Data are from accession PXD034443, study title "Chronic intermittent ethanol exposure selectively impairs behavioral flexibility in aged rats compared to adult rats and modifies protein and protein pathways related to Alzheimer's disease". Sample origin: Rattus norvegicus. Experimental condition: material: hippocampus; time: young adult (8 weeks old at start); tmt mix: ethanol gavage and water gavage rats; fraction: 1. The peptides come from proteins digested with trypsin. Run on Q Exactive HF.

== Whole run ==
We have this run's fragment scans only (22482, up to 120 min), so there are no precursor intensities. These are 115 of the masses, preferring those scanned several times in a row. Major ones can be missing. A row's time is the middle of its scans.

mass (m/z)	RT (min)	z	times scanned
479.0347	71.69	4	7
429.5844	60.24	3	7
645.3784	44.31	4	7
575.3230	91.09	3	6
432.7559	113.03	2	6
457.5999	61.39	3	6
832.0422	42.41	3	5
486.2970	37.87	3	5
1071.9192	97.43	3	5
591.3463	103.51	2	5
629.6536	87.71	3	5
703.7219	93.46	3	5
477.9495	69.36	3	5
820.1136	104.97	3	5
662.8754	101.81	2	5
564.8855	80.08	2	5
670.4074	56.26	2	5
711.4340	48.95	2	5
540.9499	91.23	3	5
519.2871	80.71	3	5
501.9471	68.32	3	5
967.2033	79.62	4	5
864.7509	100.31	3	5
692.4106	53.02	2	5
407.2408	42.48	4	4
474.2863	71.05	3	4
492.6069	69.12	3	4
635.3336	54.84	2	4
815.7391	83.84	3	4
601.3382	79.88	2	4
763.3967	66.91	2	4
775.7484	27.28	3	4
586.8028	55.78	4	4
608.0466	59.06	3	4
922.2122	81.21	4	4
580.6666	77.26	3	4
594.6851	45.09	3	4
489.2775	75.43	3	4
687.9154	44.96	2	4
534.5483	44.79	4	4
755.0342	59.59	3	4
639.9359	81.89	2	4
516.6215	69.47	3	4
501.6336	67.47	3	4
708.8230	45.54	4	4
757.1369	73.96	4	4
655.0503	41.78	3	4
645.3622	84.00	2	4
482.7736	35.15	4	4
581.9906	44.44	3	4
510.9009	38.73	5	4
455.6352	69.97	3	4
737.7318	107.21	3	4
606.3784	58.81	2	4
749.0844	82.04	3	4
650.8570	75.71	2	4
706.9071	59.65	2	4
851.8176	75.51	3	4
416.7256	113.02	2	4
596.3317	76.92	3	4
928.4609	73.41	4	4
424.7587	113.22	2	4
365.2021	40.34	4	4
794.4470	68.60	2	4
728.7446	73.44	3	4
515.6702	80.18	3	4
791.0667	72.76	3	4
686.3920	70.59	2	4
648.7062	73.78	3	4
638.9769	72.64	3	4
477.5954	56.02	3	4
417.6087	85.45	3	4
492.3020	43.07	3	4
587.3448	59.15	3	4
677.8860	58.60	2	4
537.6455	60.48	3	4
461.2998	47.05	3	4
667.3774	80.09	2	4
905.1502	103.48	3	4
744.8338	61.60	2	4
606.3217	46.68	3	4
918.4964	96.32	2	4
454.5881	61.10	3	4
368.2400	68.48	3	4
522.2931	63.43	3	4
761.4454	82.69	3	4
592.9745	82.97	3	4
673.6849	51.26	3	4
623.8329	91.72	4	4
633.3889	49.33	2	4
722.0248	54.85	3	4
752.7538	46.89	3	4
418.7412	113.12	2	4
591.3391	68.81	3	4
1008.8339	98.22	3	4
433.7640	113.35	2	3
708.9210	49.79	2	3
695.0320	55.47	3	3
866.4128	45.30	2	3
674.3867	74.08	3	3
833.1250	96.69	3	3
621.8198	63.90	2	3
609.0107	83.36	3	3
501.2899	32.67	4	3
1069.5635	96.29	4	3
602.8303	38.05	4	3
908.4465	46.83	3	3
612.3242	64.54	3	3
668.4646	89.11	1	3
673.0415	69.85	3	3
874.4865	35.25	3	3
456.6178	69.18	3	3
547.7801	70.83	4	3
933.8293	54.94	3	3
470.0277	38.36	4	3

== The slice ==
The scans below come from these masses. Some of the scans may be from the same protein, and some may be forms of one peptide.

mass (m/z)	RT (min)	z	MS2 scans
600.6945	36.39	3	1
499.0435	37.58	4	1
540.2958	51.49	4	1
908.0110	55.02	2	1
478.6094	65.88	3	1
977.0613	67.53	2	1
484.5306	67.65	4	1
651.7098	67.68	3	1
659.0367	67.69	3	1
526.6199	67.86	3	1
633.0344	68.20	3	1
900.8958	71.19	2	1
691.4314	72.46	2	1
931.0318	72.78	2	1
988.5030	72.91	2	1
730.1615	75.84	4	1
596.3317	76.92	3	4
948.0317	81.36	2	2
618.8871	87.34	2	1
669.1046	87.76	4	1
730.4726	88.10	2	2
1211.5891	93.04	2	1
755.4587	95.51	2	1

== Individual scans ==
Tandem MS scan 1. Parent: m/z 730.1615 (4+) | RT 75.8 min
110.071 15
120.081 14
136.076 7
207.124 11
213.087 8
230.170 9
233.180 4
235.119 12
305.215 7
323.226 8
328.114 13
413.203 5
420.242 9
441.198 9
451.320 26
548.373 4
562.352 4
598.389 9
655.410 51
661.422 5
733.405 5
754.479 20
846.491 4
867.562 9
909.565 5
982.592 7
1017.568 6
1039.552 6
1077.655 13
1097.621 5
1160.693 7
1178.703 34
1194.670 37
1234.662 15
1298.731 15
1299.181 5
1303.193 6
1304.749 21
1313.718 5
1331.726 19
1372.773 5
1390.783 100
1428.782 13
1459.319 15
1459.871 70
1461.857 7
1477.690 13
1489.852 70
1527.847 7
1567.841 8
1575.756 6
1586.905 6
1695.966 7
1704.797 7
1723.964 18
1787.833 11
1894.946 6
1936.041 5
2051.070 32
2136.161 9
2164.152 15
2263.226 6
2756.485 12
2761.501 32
Labelled peaks:
1390.783 b8
1489.852 b9
655.410 y3
1194.670 y8
1178.703 b6
2051.070 b14
451.320 y1
754.479 y4
1331.726 y9
1723.964 b11
110.071 H immonium
2164.152 b15
1459.319 parent(2+)
120.081 F immonium
1077.655 b5
328.114 int PDD
1428.782 y10
235.119 int PH
207.124 int PH-CO
598.389 y2
867.562 y5
2136.161 a15
441.198 int PDDL
420.242 b1
213.087 int PD
1461.857 a9
982.592 y6
1527.847 y11
1695.966 a11
305.215 cleaved tag
1160.693 b6-H2O
2263.226 b16
1586.905 b10
413.203 int TPDV
909.565 b3
1313.718 y9-H2O
1936.041 b13
1097.621 y7
1372.773 b8-H2O
Match: (tmtpro)-DK(tmtpro)GPATPDVPHPDDLVGFK(tmtpro)
Conf.: 99%
From: SKI2 subunit of superkiller complex (Skic2, A0ABK0KVJ4)

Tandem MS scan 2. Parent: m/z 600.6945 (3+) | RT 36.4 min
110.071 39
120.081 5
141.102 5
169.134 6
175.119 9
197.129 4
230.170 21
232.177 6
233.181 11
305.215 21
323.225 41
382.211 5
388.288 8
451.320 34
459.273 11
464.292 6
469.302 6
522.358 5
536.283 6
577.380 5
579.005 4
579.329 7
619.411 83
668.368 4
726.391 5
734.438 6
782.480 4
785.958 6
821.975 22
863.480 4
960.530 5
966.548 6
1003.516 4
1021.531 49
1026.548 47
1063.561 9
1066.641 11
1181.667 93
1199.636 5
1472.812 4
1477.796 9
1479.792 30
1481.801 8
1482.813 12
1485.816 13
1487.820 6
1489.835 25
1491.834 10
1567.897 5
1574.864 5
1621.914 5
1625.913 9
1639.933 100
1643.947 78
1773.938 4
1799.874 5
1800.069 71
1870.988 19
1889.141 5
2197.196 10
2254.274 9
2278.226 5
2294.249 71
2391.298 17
Labelled peaks:
1181.667 b5
619.411 y3
1800.069 parent
451.320 y1
305.215 cleaved tag
1066.641 b4
1063.561 y7
734.438 y4
469.302 b3(2+)
522.358 y2
863.480 y5
Match: (tmtpro)-K(tmtpro)AEEDPAK(tmtpro)
Conf.: 99%
From: Phosphatidylinositol transfer protein alpha isoform (Pitpna, P16446)

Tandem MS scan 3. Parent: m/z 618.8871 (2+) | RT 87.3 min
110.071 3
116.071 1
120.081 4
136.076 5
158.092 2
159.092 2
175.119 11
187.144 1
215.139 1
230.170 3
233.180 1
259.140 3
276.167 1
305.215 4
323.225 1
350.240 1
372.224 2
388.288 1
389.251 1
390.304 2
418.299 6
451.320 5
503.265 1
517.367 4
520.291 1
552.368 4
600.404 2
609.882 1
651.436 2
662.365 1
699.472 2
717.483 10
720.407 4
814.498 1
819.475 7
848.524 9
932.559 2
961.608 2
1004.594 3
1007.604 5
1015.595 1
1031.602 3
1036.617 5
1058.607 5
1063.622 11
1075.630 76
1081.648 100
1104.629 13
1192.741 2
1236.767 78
Labelled peaks:
1236.767 parent
175.119 y1
717.483 b4
848.524 b5
819.475 y7
418.299 b1
305.215 cleaved tag
720.407 y6
517.367 b2
259.140 y2-NH3
390.304 a1
961.608 b6
158.092 y1-NH3
699.472 b4-H2O
600.404 b3-H2O
372.224 y3-NH3
609.882 parent-H2O(2+)
276.167 y2
520.291 y4
503.265 y4-NH3
389.251 y3
Match: (tmtpro)-LVTVMLTR
Conf.: 99%
From: NBAS subunit of NRZ tethering complex (Nbas, F1M0U5)

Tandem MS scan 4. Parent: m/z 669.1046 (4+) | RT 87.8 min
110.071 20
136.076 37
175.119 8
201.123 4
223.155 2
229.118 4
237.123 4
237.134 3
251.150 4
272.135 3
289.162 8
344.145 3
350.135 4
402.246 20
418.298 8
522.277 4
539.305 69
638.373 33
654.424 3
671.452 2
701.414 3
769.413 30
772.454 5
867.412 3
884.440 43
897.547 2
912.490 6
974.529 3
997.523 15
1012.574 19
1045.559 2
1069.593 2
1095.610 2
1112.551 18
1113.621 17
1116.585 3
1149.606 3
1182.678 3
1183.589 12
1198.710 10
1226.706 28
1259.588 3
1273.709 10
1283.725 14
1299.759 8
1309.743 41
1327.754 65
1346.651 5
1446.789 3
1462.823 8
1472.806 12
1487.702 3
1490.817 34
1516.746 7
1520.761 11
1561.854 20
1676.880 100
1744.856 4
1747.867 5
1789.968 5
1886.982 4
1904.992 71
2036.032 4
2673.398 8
Labelled peaks:
1676.880 b12
1904.992 b14
539.305 y4
1327.754 b9
884.440 y7
1309.743 b9-H2O
136.076 Y immonium
1490.817 b10
638.373 y5
769.413 y6
1226.706 b8
402.246 y3
1561.854 b11
110.071 H immonium
1012.574 b6
1112.551 y9
1113.621 b7
997.523 y8
1183.589 y10
1472.806 b10-H2O
1198.710 a8
175.119 y1
2673.398 parent
1299.759 a9
1462.823 a10
289.162 y2
418.298 b1
1789.968 b13
1346.651 y11
201.123 int DL-CO
2036.032 b15
1886.982 b14-H2O
251.150 int HL
229.118 int DL
350.135 int YAD
522.277 y4-NH3
237.134 int VH
654.424 b3-NH3
344.145 int DLD
867.412 y7-NH3
272.135 y2-NH3
671.452 b3
897.547 b5
223.155 int HL-CO
1095.610 b7-H2O
Match: (tmtpro)-LPRPEDTLTYADLDMVHLNR
Conf.: 99%
From: Tyrosine-protein phosphatase non-receptor type substrate 1 (Sirpa, P97710)

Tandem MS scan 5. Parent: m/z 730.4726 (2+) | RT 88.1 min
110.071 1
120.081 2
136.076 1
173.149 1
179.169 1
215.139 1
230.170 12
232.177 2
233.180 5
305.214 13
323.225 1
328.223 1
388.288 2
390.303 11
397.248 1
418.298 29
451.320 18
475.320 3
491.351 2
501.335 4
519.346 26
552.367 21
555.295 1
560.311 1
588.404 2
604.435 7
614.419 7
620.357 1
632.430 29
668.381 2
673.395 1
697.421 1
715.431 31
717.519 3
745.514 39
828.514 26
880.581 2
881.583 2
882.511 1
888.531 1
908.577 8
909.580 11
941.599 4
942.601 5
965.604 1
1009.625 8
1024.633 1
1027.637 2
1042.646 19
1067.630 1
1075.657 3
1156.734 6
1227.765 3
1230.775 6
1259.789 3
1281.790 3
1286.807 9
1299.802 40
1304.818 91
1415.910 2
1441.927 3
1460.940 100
Labelled peaks:
745.514 b4
715.431 y3
418.298 b1
632.430 b3
519.346 b2
828.514 y4
552.367 y2
1042.646 y6
451.320 y1
305.214 cleaved tag
390.303 a1
908.577 b5
1009.625 b6
614.419 b3-H2O
604.435 a3
942.601 y5 isotope
941.599 y5
501.335 b2-H2O
717.519 a4
881.583 a5 isotope
880.581 a5
491.351 a2
215.139 int TI
136.076 Y immonium
328.223 int TIL
697.421 y3-H2O
1024.633 y6-H2O
Match: (tmtpro)-LTILYTK(tmtpro)
Conf.: 99%
From: NADH dehydrogenase [ubiquinone] 1 alpha subcomplex subunit 5 (Ndufa5, Q63362)

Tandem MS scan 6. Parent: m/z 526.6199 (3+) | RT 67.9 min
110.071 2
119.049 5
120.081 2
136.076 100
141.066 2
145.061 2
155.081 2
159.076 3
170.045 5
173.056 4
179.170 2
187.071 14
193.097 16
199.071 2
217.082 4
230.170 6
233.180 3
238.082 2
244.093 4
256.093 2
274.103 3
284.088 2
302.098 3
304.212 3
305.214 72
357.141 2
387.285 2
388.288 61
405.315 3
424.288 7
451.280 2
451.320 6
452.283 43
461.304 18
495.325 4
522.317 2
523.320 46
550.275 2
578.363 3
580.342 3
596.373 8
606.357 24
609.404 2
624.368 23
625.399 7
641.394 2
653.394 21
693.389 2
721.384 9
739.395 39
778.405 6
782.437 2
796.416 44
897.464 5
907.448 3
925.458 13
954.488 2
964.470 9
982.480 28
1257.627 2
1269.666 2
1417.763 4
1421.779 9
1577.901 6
Labelled peaks: -
Match: unknown

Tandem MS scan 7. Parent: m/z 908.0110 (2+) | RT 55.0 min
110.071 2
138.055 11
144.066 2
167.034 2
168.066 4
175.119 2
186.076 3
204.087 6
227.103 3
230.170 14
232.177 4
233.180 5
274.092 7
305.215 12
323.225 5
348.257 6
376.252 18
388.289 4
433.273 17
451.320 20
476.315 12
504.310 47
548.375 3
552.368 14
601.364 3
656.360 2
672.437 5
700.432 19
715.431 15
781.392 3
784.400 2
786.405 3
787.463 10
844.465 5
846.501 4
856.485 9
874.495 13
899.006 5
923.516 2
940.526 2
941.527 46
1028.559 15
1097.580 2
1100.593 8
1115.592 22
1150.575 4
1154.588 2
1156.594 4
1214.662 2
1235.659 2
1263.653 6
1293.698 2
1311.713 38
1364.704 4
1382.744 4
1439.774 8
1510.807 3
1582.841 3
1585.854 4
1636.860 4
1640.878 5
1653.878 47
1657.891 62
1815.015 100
Labelled peaks:
1815.015 parent
504.310 b3
941.527 y5
1311.713 y9
1115.592 y7
451.320 y1
700.432 b5
376.252 b1
433.273 b2
1028.559 y6
715.431 y3
552.368 y2
874.495 b7
305.215 cleaved tag
476.315 a3
787.463 b6
856.485 b7-H2O
1100.593 b9
1439.774 y11
1263.653 b10
348.257 a1
672.437 a5
899.006 parent-H2O(2+)
1382.744 y10
846.501 a7
1364.704 b11
227.103 int PE
601.364 b4
1293.698 y9-H2O
656.360 y9(2+)
1214.662 y8
1235.659 a10
923.516 y5-H2O
1097.580 y7-H2O
Match: (tmtpro)-AGAPVSSPEYTK(tmtpro)
Conf.: 99%
From: Ubiquitin-conjugating enzyme E2 K (Ube2k, A6JDD4)

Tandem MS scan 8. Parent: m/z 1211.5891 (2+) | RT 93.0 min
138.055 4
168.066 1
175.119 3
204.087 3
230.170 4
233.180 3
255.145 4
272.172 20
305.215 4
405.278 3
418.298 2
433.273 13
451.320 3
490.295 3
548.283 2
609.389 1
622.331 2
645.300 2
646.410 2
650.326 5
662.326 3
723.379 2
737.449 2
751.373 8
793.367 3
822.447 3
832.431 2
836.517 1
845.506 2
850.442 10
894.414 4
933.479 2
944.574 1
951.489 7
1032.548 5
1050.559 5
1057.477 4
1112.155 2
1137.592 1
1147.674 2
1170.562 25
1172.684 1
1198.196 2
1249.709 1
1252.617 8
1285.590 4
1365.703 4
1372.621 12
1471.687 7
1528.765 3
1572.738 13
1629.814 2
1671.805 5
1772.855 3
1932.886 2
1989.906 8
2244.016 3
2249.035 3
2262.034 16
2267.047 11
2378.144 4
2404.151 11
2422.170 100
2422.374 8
Labelled peaks:
2422.170 parent
1170.562 y9
272.172 y2
1572.738 y13
433.273 b1
1372.621 y11
850.442 b5
1989.906 y17
1252.617 b9
751.373 b4
951.489 b6
1471.687 y12
1050.559 b7
650.326 b3
1032.548 b7-H2O
1671.805 y14
255.145 y2-NH3
894.414 y7
1057.477 y8
305.215 cleaved tag
1285.590 y10
1365.703 b10
1772.855 y15
405.278 a1
175.119 y1
662.326 y5
793.367 y6
490.295 b2
1528.765 b11
822.447 a5
933.479 b6-H2O
622.331 a3
1629.814 b12
723.379 a4
548.283 y4
832.431 b5-H2O
645.300 y5-NH3
1932.886 y16
1137.592 b8
Match: (tmtpro)-QGC(cam)TVTVSDLYTMNFEPR
Conf.: 99%
From: Ribosyldihydronicotinamide dehydrogenase [quinone] (Nqo2, Q6AY80)

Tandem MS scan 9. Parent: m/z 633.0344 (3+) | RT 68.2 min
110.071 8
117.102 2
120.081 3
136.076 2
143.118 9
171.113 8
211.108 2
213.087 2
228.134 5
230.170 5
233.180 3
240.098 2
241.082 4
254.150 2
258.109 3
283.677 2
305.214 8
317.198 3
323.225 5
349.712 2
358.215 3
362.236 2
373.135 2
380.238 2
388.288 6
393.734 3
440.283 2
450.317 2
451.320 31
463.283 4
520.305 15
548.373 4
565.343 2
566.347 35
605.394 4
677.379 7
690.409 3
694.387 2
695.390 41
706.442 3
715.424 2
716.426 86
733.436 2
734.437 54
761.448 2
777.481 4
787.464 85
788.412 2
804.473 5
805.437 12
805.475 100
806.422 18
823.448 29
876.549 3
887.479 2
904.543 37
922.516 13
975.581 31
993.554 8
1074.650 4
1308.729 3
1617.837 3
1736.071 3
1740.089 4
Labelled peaks:
805.475 b6
716.426 b5-H2O
787.464 b6-H2O
734.437 b5
695.390 y3
904.543 b7
566.347 y2
451.320 y1
975.581 b8
823.448 y4
806.422 y4-NH3
520.305 b3
922.516 y5
805.437 y4-H2O
143.118 int GL-CO
993.554 y6
171.113 int GL
305.214 cleaved tag
677.379 y3-H2O
228.134 int VQ
1074.650 b9
777.481 a6
463.283 b2
876.549 a7
258.109 int QE
706.442 a5
283.677 y2(2+)
362.236 b1
240.098 int QE-H2O
373.135 int QED
Match: (tmtpro)-GTGLTAVAVQEDK(tmtpro)
Conf.: 99%
From: Sushi domain containing 2 (Susd2, A0A0G2K0Q8)

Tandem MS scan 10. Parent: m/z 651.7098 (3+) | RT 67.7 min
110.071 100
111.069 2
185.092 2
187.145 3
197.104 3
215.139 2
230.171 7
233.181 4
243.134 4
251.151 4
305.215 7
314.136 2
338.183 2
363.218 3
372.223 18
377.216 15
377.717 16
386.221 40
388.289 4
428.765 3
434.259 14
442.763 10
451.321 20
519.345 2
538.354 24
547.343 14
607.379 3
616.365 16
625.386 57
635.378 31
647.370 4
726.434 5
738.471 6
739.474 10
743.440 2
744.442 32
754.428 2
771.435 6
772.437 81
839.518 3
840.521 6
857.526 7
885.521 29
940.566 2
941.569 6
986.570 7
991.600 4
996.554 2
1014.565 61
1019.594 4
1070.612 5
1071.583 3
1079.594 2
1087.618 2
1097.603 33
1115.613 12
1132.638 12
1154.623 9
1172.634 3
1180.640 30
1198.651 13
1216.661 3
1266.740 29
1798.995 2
Labelled peaks:
110.071 H immonium
625.386 y3
386.221 b4(2+)
538.354 y2
451.321 y1
616.365 b3-H2O
377.216 b4-H2O(2+)
547.343 b2
434.259 b1
442.763 b5(2+)
305.215 cleaved tag
738.471 y4
771.435 b4
607.379 y3-H2O
839.518 y5
519.345 a2
940.566 y6
743.440 a4
338.183 int LSH
Match: (tmtpro)-ELSHLETTISSK(tmtpro)
Conf.: 99%
From: Tyrosine-protein phosphatase non-receptor type substrate 1 (Sirpa, P97710)

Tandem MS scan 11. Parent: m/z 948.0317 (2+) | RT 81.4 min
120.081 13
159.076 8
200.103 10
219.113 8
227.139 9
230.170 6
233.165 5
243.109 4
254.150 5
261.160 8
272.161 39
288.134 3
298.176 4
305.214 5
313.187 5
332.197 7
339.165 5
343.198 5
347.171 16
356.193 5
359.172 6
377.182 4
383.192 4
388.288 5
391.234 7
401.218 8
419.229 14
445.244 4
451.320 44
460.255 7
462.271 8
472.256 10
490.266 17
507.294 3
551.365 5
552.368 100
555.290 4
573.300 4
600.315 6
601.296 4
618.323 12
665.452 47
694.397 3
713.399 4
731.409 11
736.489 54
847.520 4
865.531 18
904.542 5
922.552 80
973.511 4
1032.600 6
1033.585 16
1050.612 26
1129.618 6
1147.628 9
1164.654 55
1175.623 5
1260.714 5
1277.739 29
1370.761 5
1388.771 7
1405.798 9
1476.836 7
Labelled peaks:
552.368 y2
922.552 y6
1164.654 y8
736.489 y4
665.452 y3
451.320 y1
272.161 b3
1277.739 y9
1050.612 y7
865.531 y5
490.266 b5
347.171 int FAQ
1033.585 y7-NH3
419.229 b4
120.081 F immonium
618.323 b6
731.409 b7
472.256 b5-H2O
200.103 int AQ
1147.628 y8-NH3
1405.798 y10
219.113 int FA
159.076 b2
401.218 b4-H2O
261.160 int LF
462.271 a5
1476.836 y11
391.234 a4
460.255 int LFAQ
1388.771 y10-NH3
332.197 int ALF
600.315 b6-H2O
1032.600 y7-H2O
233.165 int LF-CO
1260.714 y9-NH3
313.187 int AQL
904.542 y6-H2O
356.193 int QLN
305.214 cleaved tag
254.150 b3-H2O
243.109 int NQ
601.296 b6-NH3
713.399 b7-H2O
973.511 b9
847.520 y5-H2O
694.397 y10-H2O(2+)
Match: SALFAQLNQGEAITK(tmtpro)
Conf.: 99%
From: Adenylyl cyclase-associated protein 2 (Cap2, P52481)

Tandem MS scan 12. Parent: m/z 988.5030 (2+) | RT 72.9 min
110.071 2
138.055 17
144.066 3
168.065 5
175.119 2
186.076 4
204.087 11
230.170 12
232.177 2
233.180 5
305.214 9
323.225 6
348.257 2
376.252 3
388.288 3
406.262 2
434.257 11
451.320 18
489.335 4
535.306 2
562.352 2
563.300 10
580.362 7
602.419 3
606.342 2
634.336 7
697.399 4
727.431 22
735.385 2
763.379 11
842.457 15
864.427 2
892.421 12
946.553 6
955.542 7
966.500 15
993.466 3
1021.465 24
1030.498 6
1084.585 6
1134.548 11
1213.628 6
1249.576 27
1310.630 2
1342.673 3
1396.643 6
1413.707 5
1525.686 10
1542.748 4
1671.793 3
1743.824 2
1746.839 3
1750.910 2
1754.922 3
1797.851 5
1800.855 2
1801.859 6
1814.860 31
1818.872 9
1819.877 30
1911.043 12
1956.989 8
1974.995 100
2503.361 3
Labelled peaks:
1249.576 b8
1021.465 b6
727.431 y3
451.320 y1
842.457 y4
892.421 b5
1134.548 b7
763.379 b4
434.257 b1
563.300 b2
1525.686 b10
305.214 cleaved tag
955.542 y5
580.362 y2
634.336 b3
1213.628 y7
1084.585 y6
1396.643 b9
1413.707 y9
1542.748 y10
1342.673 y8
993.466 a6
562.352 y2-H2O
864.427 a5
535.306 a2
406.262 a1
735.385 a4
606.342 a3
Match: (tmtpro)-EEAEEEIDFEK(tmtpro)
Conf.: 99%
From: SKI2 subunit of superkiller complex (Skic2, A0ABK0KVJ4)

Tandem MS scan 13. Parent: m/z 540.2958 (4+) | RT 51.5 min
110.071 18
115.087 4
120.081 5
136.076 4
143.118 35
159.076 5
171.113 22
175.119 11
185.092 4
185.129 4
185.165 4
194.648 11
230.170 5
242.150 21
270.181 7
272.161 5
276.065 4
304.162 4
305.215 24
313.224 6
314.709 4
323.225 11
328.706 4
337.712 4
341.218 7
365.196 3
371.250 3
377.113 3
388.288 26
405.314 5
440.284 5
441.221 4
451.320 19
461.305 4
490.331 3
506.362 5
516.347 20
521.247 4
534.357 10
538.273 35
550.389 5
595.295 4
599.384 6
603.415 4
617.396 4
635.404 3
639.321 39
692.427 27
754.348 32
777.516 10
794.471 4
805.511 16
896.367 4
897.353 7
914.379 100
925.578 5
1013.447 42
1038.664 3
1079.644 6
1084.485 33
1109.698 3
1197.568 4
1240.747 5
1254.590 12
Labelled peaks:
914.379 y7
1013.447 y8
639.321 y5
538.273 y4
143.118 int GL-CO
1084.485 y9
754.348 y6
692.427 b4
305.215 cleaved tag
171.113 int GL
242.150 int GLA
516.347 b2-H2O
110.071 H immonium
805.511 b5
1254.590 y11
175.119 y1
534.357 b2
777.516 a5
270.181 int GLV
897.353 y7-NH3
341.218 int VGLA
405.314 a1
506.362 a2
272.161 int TGL
159.076 int TG
304.162 y2
617.396 b3-H2O
276.065 int C(cam)D
185.129 int LA
441.221 y3
521.247 y4-NH3
337.712 b4-H2O(2+)
1197.568 y10
896.367 y7-H2O
635.404 b3
377.113 int C(cam)DT
Match: (tmtpro)-KTTGLVGLAVC(cam)DTPHER
Conf.: 75%
Close rivals: K(tmtpro)TTGLVGLAVC(cam)DTPHER (confidence 25%)
The peaks do not settle the modification site.
From: NADH dehydrogenase [ubiquinone] 1 alpha subcomplex subunit 5 (Ndufa5, Q63362)

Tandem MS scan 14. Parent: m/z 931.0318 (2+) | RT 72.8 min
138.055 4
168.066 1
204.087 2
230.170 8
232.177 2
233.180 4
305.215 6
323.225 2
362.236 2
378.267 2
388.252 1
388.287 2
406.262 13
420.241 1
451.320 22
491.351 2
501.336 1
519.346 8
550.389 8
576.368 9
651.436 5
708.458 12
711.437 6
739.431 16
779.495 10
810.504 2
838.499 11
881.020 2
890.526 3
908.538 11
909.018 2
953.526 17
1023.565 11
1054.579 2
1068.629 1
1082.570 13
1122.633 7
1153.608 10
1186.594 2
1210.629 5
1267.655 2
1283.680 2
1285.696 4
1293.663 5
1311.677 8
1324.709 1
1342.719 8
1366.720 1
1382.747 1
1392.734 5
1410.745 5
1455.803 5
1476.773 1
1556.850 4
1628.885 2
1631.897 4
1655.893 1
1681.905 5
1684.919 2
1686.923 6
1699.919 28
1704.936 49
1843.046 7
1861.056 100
Labelled peaks:
1861.056 parent
451.320 y1
953.526 b6
739.431 b4
406.262 b1
1082.570 b7
708.458 y4
1023.565 y7
908.538 y6
838.499 b5
1153.608 b8
779.495 y5
576.368 b3
519.346 b2
1311.677 b10
1342.719 y10
550.389 y2
1122.633 y8
305.215 cleaved tag
711.437 a4
1410.745 b11
1455.803 y11
1210.629 b9
1392.734 b11-H2O
651.436 y3
1293.663 b10-H2O
1285.696 y9
890.526 y6-H2O
1283.680 a10
810.504 a5
378.267 a1
491.351 a2
1054.579 a7
1382.747 a11
1324.709 y10-H2O
501.336 b2-H2O
Match: (tmtpro)-TLGYVDEAGTVK(tmtpro)
Conf.: 99%
From: SKI2 subunit of superkiller complex (Skic2, A0ABK0KVJ4)

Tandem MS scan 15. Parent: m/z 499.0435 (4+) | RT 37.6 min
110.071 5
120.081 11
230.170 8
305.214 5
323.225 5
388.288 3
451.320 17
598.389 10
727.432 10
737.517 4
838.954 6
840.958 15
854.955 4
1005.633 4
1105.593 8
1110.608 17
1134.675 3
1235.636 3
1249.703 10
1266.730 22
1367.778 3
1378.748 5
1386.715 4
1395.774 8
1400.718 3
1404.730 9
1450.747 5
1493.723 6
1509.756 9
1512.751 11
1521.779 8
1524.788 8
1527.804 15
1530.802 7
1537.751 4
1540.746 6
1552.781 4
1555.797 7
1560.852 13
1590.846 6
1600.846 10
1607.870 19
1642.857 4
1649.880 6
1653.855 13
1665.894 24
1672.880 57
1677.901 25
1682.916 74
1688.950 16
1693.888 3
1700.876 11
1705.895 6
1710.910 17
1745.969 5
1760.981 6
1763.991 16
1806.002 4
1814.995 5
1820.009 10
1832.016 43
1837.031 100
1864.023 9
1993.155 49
Labelled peaks:
1993.155 parent
1266.730 b5
451.320 y1
120.081 F immonium
727.432 y3
598.389 y2
1249.703 b5-NH3
1395.774 b6
305.214 cleaved tag
1378.748 b6-NH3
1005.633 b3-NH3
737.517 b1
1367.778 a6
1134.675 b4-NH3
Match: (tmtpro)-K(tmtpro)EREDEFK(tmtpro)
Conf.: 90%
From: Mitochondrial fission regulator (Q7TP73)

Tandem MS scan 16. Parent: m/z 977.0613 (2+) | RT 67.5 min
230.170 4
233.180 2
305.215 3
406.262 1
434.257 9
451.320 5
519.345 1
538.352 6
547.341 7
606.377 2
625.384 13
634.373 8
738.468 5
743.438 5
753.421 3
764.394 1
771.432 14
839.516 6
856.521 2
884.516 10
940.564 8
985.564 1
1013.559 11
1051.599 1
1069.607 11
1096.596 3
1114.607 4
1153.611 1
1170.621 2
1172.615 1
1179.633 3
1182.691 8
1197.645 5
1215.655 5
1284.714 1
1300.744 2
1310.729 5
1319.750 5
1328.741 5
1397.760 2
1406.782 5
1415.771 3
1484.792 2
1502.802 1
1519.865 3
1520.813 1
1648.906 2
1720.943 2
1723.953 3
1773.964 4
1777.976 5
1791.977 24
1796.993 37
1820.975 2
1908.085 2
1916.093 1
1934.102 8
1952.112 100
The same neutral mass as scan 10, in a different charge state and at about the same time. The peaks in common include that scan's b2, b4, y1, y2, y3, y4, y5 and y6.
Labelled peaks:
771.432 b4
625.384 y3
1069.607 y7
1013.559 b6
884.516 b5
434.257 b1
1182.691 y8
940.564 y6
634.373 b3
547.341 b2
839.516 y5
538.352 y2
1319.750 y9
1197.645 b8-H2O
738.468 y4
1310.729 b9-H2O
451.320 y1
743.438 a4
1328.741 b9
1406.782 y10
1215.655 b8
1114.607 b7
1519.865 y11
1096.596 b7-H2O
305.215 cleaved tag
753.421 b4-H2O
1415.771 b10
1397.760 b10-H2O
856.521 a5
1300.744 a9
1484.792 b11-H2O
606.377 a3
519.345 a2
1051.599 y7-H2O
406.262 a1
985.564 a6
1502.802 b11
Match: (tmtpro)-ELSHLETTISSK(tmtpro)
Conf.: 99%
From: Tyrosine-protein phosphatase non-receptor type substrate 1 (Sirpa, P97710)

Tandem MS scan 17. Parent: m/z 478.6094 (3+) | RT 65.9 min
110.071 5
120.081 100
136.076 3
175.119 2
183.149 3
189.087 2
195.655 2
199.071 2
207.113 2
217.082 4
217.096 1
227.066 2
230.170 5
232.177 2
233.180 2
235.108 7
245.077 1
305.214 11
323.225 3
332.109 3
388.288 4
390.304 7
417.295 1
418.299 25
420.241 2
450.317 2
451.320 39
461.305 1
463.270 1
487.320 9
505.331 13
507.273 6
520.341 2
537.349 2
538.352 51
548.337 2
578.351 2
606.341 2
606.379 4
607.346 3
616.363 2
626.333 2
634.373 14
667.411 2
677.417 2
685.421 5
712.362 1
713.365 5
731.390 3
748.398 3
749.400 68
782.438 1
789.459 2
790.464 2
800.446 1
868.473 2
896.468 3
Labelled peaks:
120.081 F immonium
749.400 b4
538.352 y2
451.320 y1
418.299 b1
634.373 b3
505.331 b2
305.214 cleaved tag
487.320 b2-H2O
235.108 int FS
390.304 a1
685.421 y3
217.082 int SE
606.379 a3
332.109 int SED
731.390 b4-H2O
896.468 b5
616.363 b3-H2O
207.113 int FS-CO
199.071 int SE-H2O
520.341 y2-H2O
667.411 y3-H2O
227.066 int ED-H2O
868.473 a5
189.087 int SE-CO
245.077 int ED
800.446 y4
782.438 y4-H2O
217.096 int FS-H2O
Match: (tmtpro)-ISEDFSK(tmtpro)
Conf.: 99%
From: SKI2 subunit of superkiller complex (Skic2, A0ABK0KVJ4)

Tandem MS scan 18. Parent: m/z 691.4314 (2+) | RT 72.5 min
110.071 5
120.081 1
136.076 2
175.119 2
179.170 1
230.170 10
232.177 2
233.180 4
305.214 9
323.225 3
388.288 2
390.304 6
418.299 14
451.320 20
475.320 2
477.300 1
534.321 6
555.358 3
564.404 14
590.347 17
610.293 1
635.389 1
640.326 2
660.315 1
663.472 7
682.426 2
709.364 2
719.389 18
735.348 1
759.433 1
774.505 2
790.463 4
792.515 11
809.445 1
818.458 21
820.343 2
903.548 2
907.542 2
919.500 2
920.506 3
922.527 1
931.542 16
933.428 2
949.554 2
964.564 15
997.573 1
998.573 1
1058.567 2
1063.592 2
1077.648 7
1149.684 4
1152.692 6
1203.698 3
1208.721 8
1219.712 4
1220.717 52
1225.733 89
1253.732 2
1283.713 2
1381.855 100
Labelled peaks:
1381.855 parent
818.458 b5
451.320 y1
719.389 b4
590.347 b3
931.542 b6
964.564 y6
418.299 b1
564.404 y2
792.515 y4
305.214 cleaved tag
663.472 y3
390.304 a1
790.463 a5
475.320 b2
907.542 y5
682.426 parent-H2O(2+)
903.548 a6
774.505 y4-H2O
Match: (tmtpro)-LGDEVLK(tmtpro)
Conf.: 99%
From: NBAS subunit of NRZ tethering complex (Nbas, F1M0U5)

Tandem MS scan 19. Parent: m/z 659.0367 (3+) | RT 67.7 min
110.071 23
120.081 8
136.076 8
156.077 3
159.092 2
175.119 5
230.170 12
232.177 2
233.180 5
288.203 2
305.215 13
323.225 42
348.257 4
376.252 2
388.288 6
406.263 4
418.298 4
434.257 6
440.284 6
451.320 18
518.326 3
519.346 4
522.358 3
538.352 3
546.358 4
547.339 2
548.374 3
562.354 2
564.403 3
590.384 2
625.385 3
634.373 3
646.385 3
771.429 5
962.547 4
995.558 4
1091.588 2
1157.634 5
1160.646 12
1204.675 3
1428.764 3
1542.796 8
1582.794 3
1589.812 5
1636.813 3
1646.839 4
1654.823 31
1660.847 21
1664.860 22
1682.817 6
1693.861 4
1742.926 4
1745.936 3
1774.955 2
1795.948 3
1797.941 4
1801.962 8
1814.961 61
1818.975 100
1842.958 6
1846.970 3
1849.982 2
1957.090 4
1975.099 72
Labelled peaks:
1975.099 parent
110.071 H immonium
451.320 y1
305.215 cleaved tag
434.257 b1
771.429 b4
406.263 a1
519.346 a2
625.385 y3
538.352 y2
1204.675 y8
1428.764 y10
634.373 b3
1091.588 y7
547.339 b2
Match: (tmtpro)-ELSHLETTISSK(tmtpro) and a sodium ion in place of a proton (+21.982 Da), position not fixed by the fragments
Conf.: 40%
From: Tyrosine-protein phosphatase non-receptor type substrate 1 (Sirpa, P97710), if the peptide is right

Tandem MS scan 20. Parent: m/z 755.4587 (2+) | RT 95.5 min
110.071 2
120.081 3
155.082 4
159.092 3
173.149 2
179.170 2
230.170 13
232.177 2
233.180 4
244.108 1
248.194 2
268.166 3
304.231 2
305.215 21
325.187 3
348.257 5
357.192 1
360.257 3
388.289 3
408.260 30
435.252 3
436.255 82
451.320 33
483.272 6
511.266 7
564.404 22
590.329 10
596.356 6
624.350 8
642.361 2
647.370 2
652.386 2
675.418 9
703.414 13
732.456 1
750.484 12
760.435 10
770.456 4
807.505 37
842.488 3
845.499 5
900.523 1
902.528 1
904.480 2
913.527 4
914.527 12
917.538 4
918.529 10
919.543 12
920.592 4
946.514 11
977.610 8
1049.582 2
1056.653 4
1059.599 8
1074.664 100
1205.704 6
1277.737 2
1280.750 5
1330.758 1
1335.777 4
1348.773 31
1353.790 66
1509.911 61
Labelled peaks:
1074.664 y7
436.255 b1
1509.911 parent
807.505 y4
451.320 y1
408.260 a1
564.404 y2
305.215 cleaved tag
703.414 b4
750.484 y3
946.514 b6
760.435 b5
590.329 b3
675.418 a4
1059.599 b7
977.610 y6
624.350 int PGIGWL
511.266 int PGIGW
155.082 int PG
920.592 y5
268.166 int PGI
159.092 W immonium
325.187 int PGIG
244.108 int GW
357.192 int IGW
Match: (tmtpro)-MPGIGWLK(tmtpro)
Conf.: 99%
From: Caytaxin (Atcay, Q1M168)

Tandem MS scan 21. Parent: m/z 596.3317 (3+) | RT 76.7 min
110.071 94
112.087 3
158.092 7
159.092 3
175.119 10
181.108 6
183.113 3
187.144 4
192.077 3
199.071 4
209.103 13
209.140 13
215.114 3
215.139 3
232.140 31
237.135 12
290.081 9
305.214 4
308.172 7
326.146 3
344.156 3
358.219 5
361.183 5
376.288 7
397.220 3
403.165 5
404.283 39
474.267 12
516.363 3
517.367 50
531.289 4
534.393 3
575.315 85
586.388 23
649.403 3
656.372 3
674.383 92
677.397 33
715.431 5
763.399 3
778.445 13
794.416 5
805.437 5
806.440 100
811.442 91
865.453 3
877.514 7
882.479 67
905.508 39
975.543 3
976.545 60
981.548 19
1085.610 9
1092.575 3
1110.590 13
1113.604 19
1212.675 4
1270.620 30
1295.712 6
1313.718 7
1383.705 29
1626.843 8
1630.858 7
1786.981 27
Labelled peaks:
806.440 b4
110.071 H immonium
674.383 y6
811.442 y7
575.315 y5
882.479 y8
976.545 b6
517.367 b2
404.283 b1
905.508 b5
677.397 b3
232.140 y2
1270.620 y11
1383.705 y12
1786.981 parent
981.548 y9
1113.604 b7
1110.590 y10
778.445 a4
209.140 int HV-CO
209.103 int AH
237.135 int HV
474.267 y4
175.119 y1
290.081 int C(cam)E
1085.610 a7
308.172 int VAH
376.288 a1
877.514 a5
1313.718 b9
158.092 y1-NH3
181.108 int AH-CO
1295.712 b9-H2O
403.165 int IC(cam)E
794.416 y7-NH3
361.183 y3
1212.675 b8
187.144 int TL-CO
305.214 cleaved tag
215.114 y2-NH3
649.403 a3
397.220 y7-H2O(2+)
865.453 y8-NH3
215.139 int TL
656.372 y6-H2O
344.156 y3-NH3
112.087 R-NH3 immonium
1092.575 y10-H2O
Match: (tmtpro)-VIC(cam)EVAHVTLEGR
Conf.: 99%
From: Tyrosine-protein phosphatase non-receptor type substrate 1 (Sirpa, P97710)

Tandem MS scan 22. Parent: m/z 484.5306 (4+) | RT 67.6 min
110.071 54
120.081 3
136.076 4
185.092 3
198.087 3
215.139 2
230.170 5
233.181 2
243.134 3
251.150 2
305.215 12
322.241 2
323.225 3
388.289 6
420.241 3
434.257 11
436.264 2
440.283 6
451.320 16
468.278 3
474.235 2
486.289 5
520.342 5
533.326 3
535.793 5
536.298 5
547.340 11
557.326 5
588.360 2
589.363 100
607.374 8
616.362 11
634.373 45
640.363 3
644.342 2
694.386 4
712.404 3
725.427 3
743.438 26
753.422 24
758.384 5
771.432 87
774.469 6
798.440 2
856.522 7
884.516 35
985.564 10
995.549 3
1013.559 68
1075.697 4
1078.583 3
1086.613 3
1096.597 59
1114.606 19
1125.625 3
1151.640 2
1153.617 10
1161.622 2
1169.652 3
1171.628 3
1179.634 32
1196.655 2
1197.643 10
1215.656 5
Compared with scan 10, this peptide measures about 18.01 Da lighter. Recurring here: scan 10's b1, b2, b4 and y1. Shifted by that mass: scan 10's y2 to 520.342, y3 to 607.374.
Labelled peaks:
589.363 y3-H2O
771.432 b4
1013.559 b6
1096.597 b7-H2O
110.071 H immonium
634.373 b3
884.516 b5
743.438 a4
753.422 b4-H2O
1114.606 b7
451.320 y1
305.215 cleaved tag
434.257 b1
547.340 b2
616.362 b3-H2O
1197.643 b8-H2O
985.564 a6
607.374 y3
856.522 a5
520.342 y2
1215.656 b8
1086.613 a7
243.134 int LE
995.549 b6-H2O
251.150 int HL
215.139 int TI
Match: (tmtpro)-ELSHLETTISS(-h2o)K(tmtpro)
Conf.: 75%
Close rivals: (tmtpro)-ELSHLETTIS(-h2o)SK(tmtpro) (confidence 10%)
The peaks do not settle the modification site.
From: Tyrosine-protein phosphatase non-receptor type substrate 1 (Sirpa, P97710)

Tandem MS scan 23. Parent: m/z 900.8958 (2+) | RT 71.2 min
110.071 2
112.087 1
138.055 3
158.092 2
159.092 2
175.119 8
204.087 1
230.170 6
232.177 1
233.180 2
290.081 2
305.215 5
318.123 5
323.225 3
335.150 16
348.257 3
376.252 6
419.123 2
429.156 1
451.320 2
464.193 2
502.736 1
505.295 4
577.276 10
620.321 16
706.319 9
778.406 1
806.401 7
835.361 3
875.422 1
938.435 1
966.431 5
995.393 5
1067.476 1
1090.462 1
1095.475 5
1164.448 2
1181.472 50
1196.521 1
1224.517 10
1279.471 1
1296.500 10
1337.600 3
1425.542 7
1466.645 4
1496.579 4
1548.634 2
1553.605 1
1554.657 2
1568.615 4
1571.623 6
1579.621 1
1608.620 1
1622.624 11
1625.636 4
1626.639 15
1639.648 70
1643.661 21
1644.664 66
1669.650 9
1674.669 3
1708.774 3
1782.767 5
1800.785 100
Labelled peaks:
1800.785 parent
1181.472 y8
620.321 b3
335.150 y2
1296.500 y9
577.276 y4
1224.517 b7
706.319 y5
175.119 y1
1425.542 y10
806.401 b4
376.252 b1
1095.475 b6
995.393 y7
966.431 b5
318.123 y2-NH3
305.215 cleaved tag
1466.645 b9
505.295 b2
1337.600 b8
348.257 a1
835.361 y6
158.092 y1-NH3
464.193 y3
419.123 int C(cam)EE
1164.448 y8-NH3
159.092 W immonium
778.406 a4
1196.521 a7
1279.471 y9-NH3
112.087 R-NH3 immonium
938.435 a5
1067.476 a6
Match: (tmtpro)-AEDWC(cam)EELEC(cam)R
Conf.: 99%
From: NBAS subunit of NRZ tethering complex (Nbas, F1M0U5)

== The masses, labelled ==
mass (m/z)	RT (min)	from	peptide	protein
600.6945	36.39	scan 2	(tmtpro)-K(tmtpro)AEEDPAK(tmtpro)	Pitpna
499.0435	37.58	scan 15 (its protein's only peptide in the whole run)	(tmtpro)-K(tmtpro)EREDEFK(tmtpro)	Mitochondrial fission regulator (Q7TP73) (rests on one peptide)
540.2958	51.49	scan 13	(tmtpro)-KTTGLVGLAVC(cam)DTPHER (site uncertain)	Ndufa5
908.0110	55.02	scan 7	(tmtpro)-AGAPVSSPEYTK(tmtpro)	Ube2k
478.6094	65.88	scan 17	(tmtpro)-ISEDFSK(tmtpro)	Skic2
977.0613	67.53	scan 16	(tmtpro)-ELSHLETTISSK(tmtpro)	Sirpa
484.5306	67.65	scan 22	(tmtpro)-ELSHLETTISS(-h2o)K(tmtpro) (site uncertain)	Sirpa
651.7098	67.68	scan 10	(tmtpro)-ELSHLETTISSK(tmtpro)	Sirpa
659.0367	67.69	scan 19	(tmtpro)-ELSHLETTISSK(tmtpro), carrying a sodium ion in place of a proton (+21.982 Da) at an undetermined site (only a guess)	Sirpa, if the peptide is right
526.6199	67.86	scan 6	unknown	-
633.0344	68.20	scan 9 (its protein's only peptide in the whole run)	(tmtpro)-GTGLTAVAVQEDK(tmtpro)	Susd2 (rests on one peptide)
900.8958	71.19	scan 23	(tmtpro)-AEDWC(cam)EELEC(cam)R	Nbas
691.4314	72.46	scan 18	(tmtpro)-LGDEVLK(tmtpro)	Nbas
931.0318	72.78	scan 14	(tmtpro)-TLGYVDEAGTVK(tmtpro)	Skic2
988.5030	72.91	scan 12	(tmtpro)-EEAEEEIDFEK(tmtpro)	Skic2
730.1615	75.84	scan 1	(tmtpro)-DK(tmtpro)GPATPDVPHPDDLVGFK(tmtpro)	Skic2
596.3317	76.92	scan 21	(tmtpro)-VIC(cam)EVAHVTLEGR	Sirpa
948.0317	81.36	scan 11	SALFAQLNQGEAITK(tmtpro)	Cap2
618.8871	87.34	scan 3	(tmtpro)-LVTVMLTR	Nbas
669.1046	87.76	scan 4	(tmtpro)-LPRPEDTLTYADLDMVHLNR	Sirpa
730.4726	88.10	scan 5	(tmtpro)-LTILYTK(tmtpro)	Ndufa5
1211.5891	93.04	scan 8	(tmtpro)-QGC(cam)TVTVSDLYTMNFEPR	Nqo2
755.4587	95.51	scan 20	(tmtpro)-MPGIGWLK(tmtpro)	Atcay

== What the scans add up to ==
- Scans 1, 12, 14 and 17: 4 peptides of SKI2 subunit of superkiller complex (Skic2, A0ABK0KVJ4). These scans cover residues 171-181, 885-903, 938-944 and 1062-1073 of its 1244 residues.
- Scans 3, 18 and 23: 3 peptides of NBAS subunit of NRZ tethering complex (Nbas, F1M0U5). These scans cover residues 832-842, 2222-2229 and 2238-2244 of its 2393 residues.
- Scans 4, 10, 16, 21 and 22: 3 peptides of Tyrosine-protein phosphatase non-receptor type substrate 1 (Sirpa, P97710). These scans cover residues 192-203, 227-239 and 468-487 of its 509 residues. Scan 19 may belong here too.
- Scans 5 and 13: 2 peptides of NADH dehydrogenase [ubiquinone] 1 alpha subcomplex subunit 5 (Ndufa5, Q63362). These scans cover residues 7-30 of its 116 residues.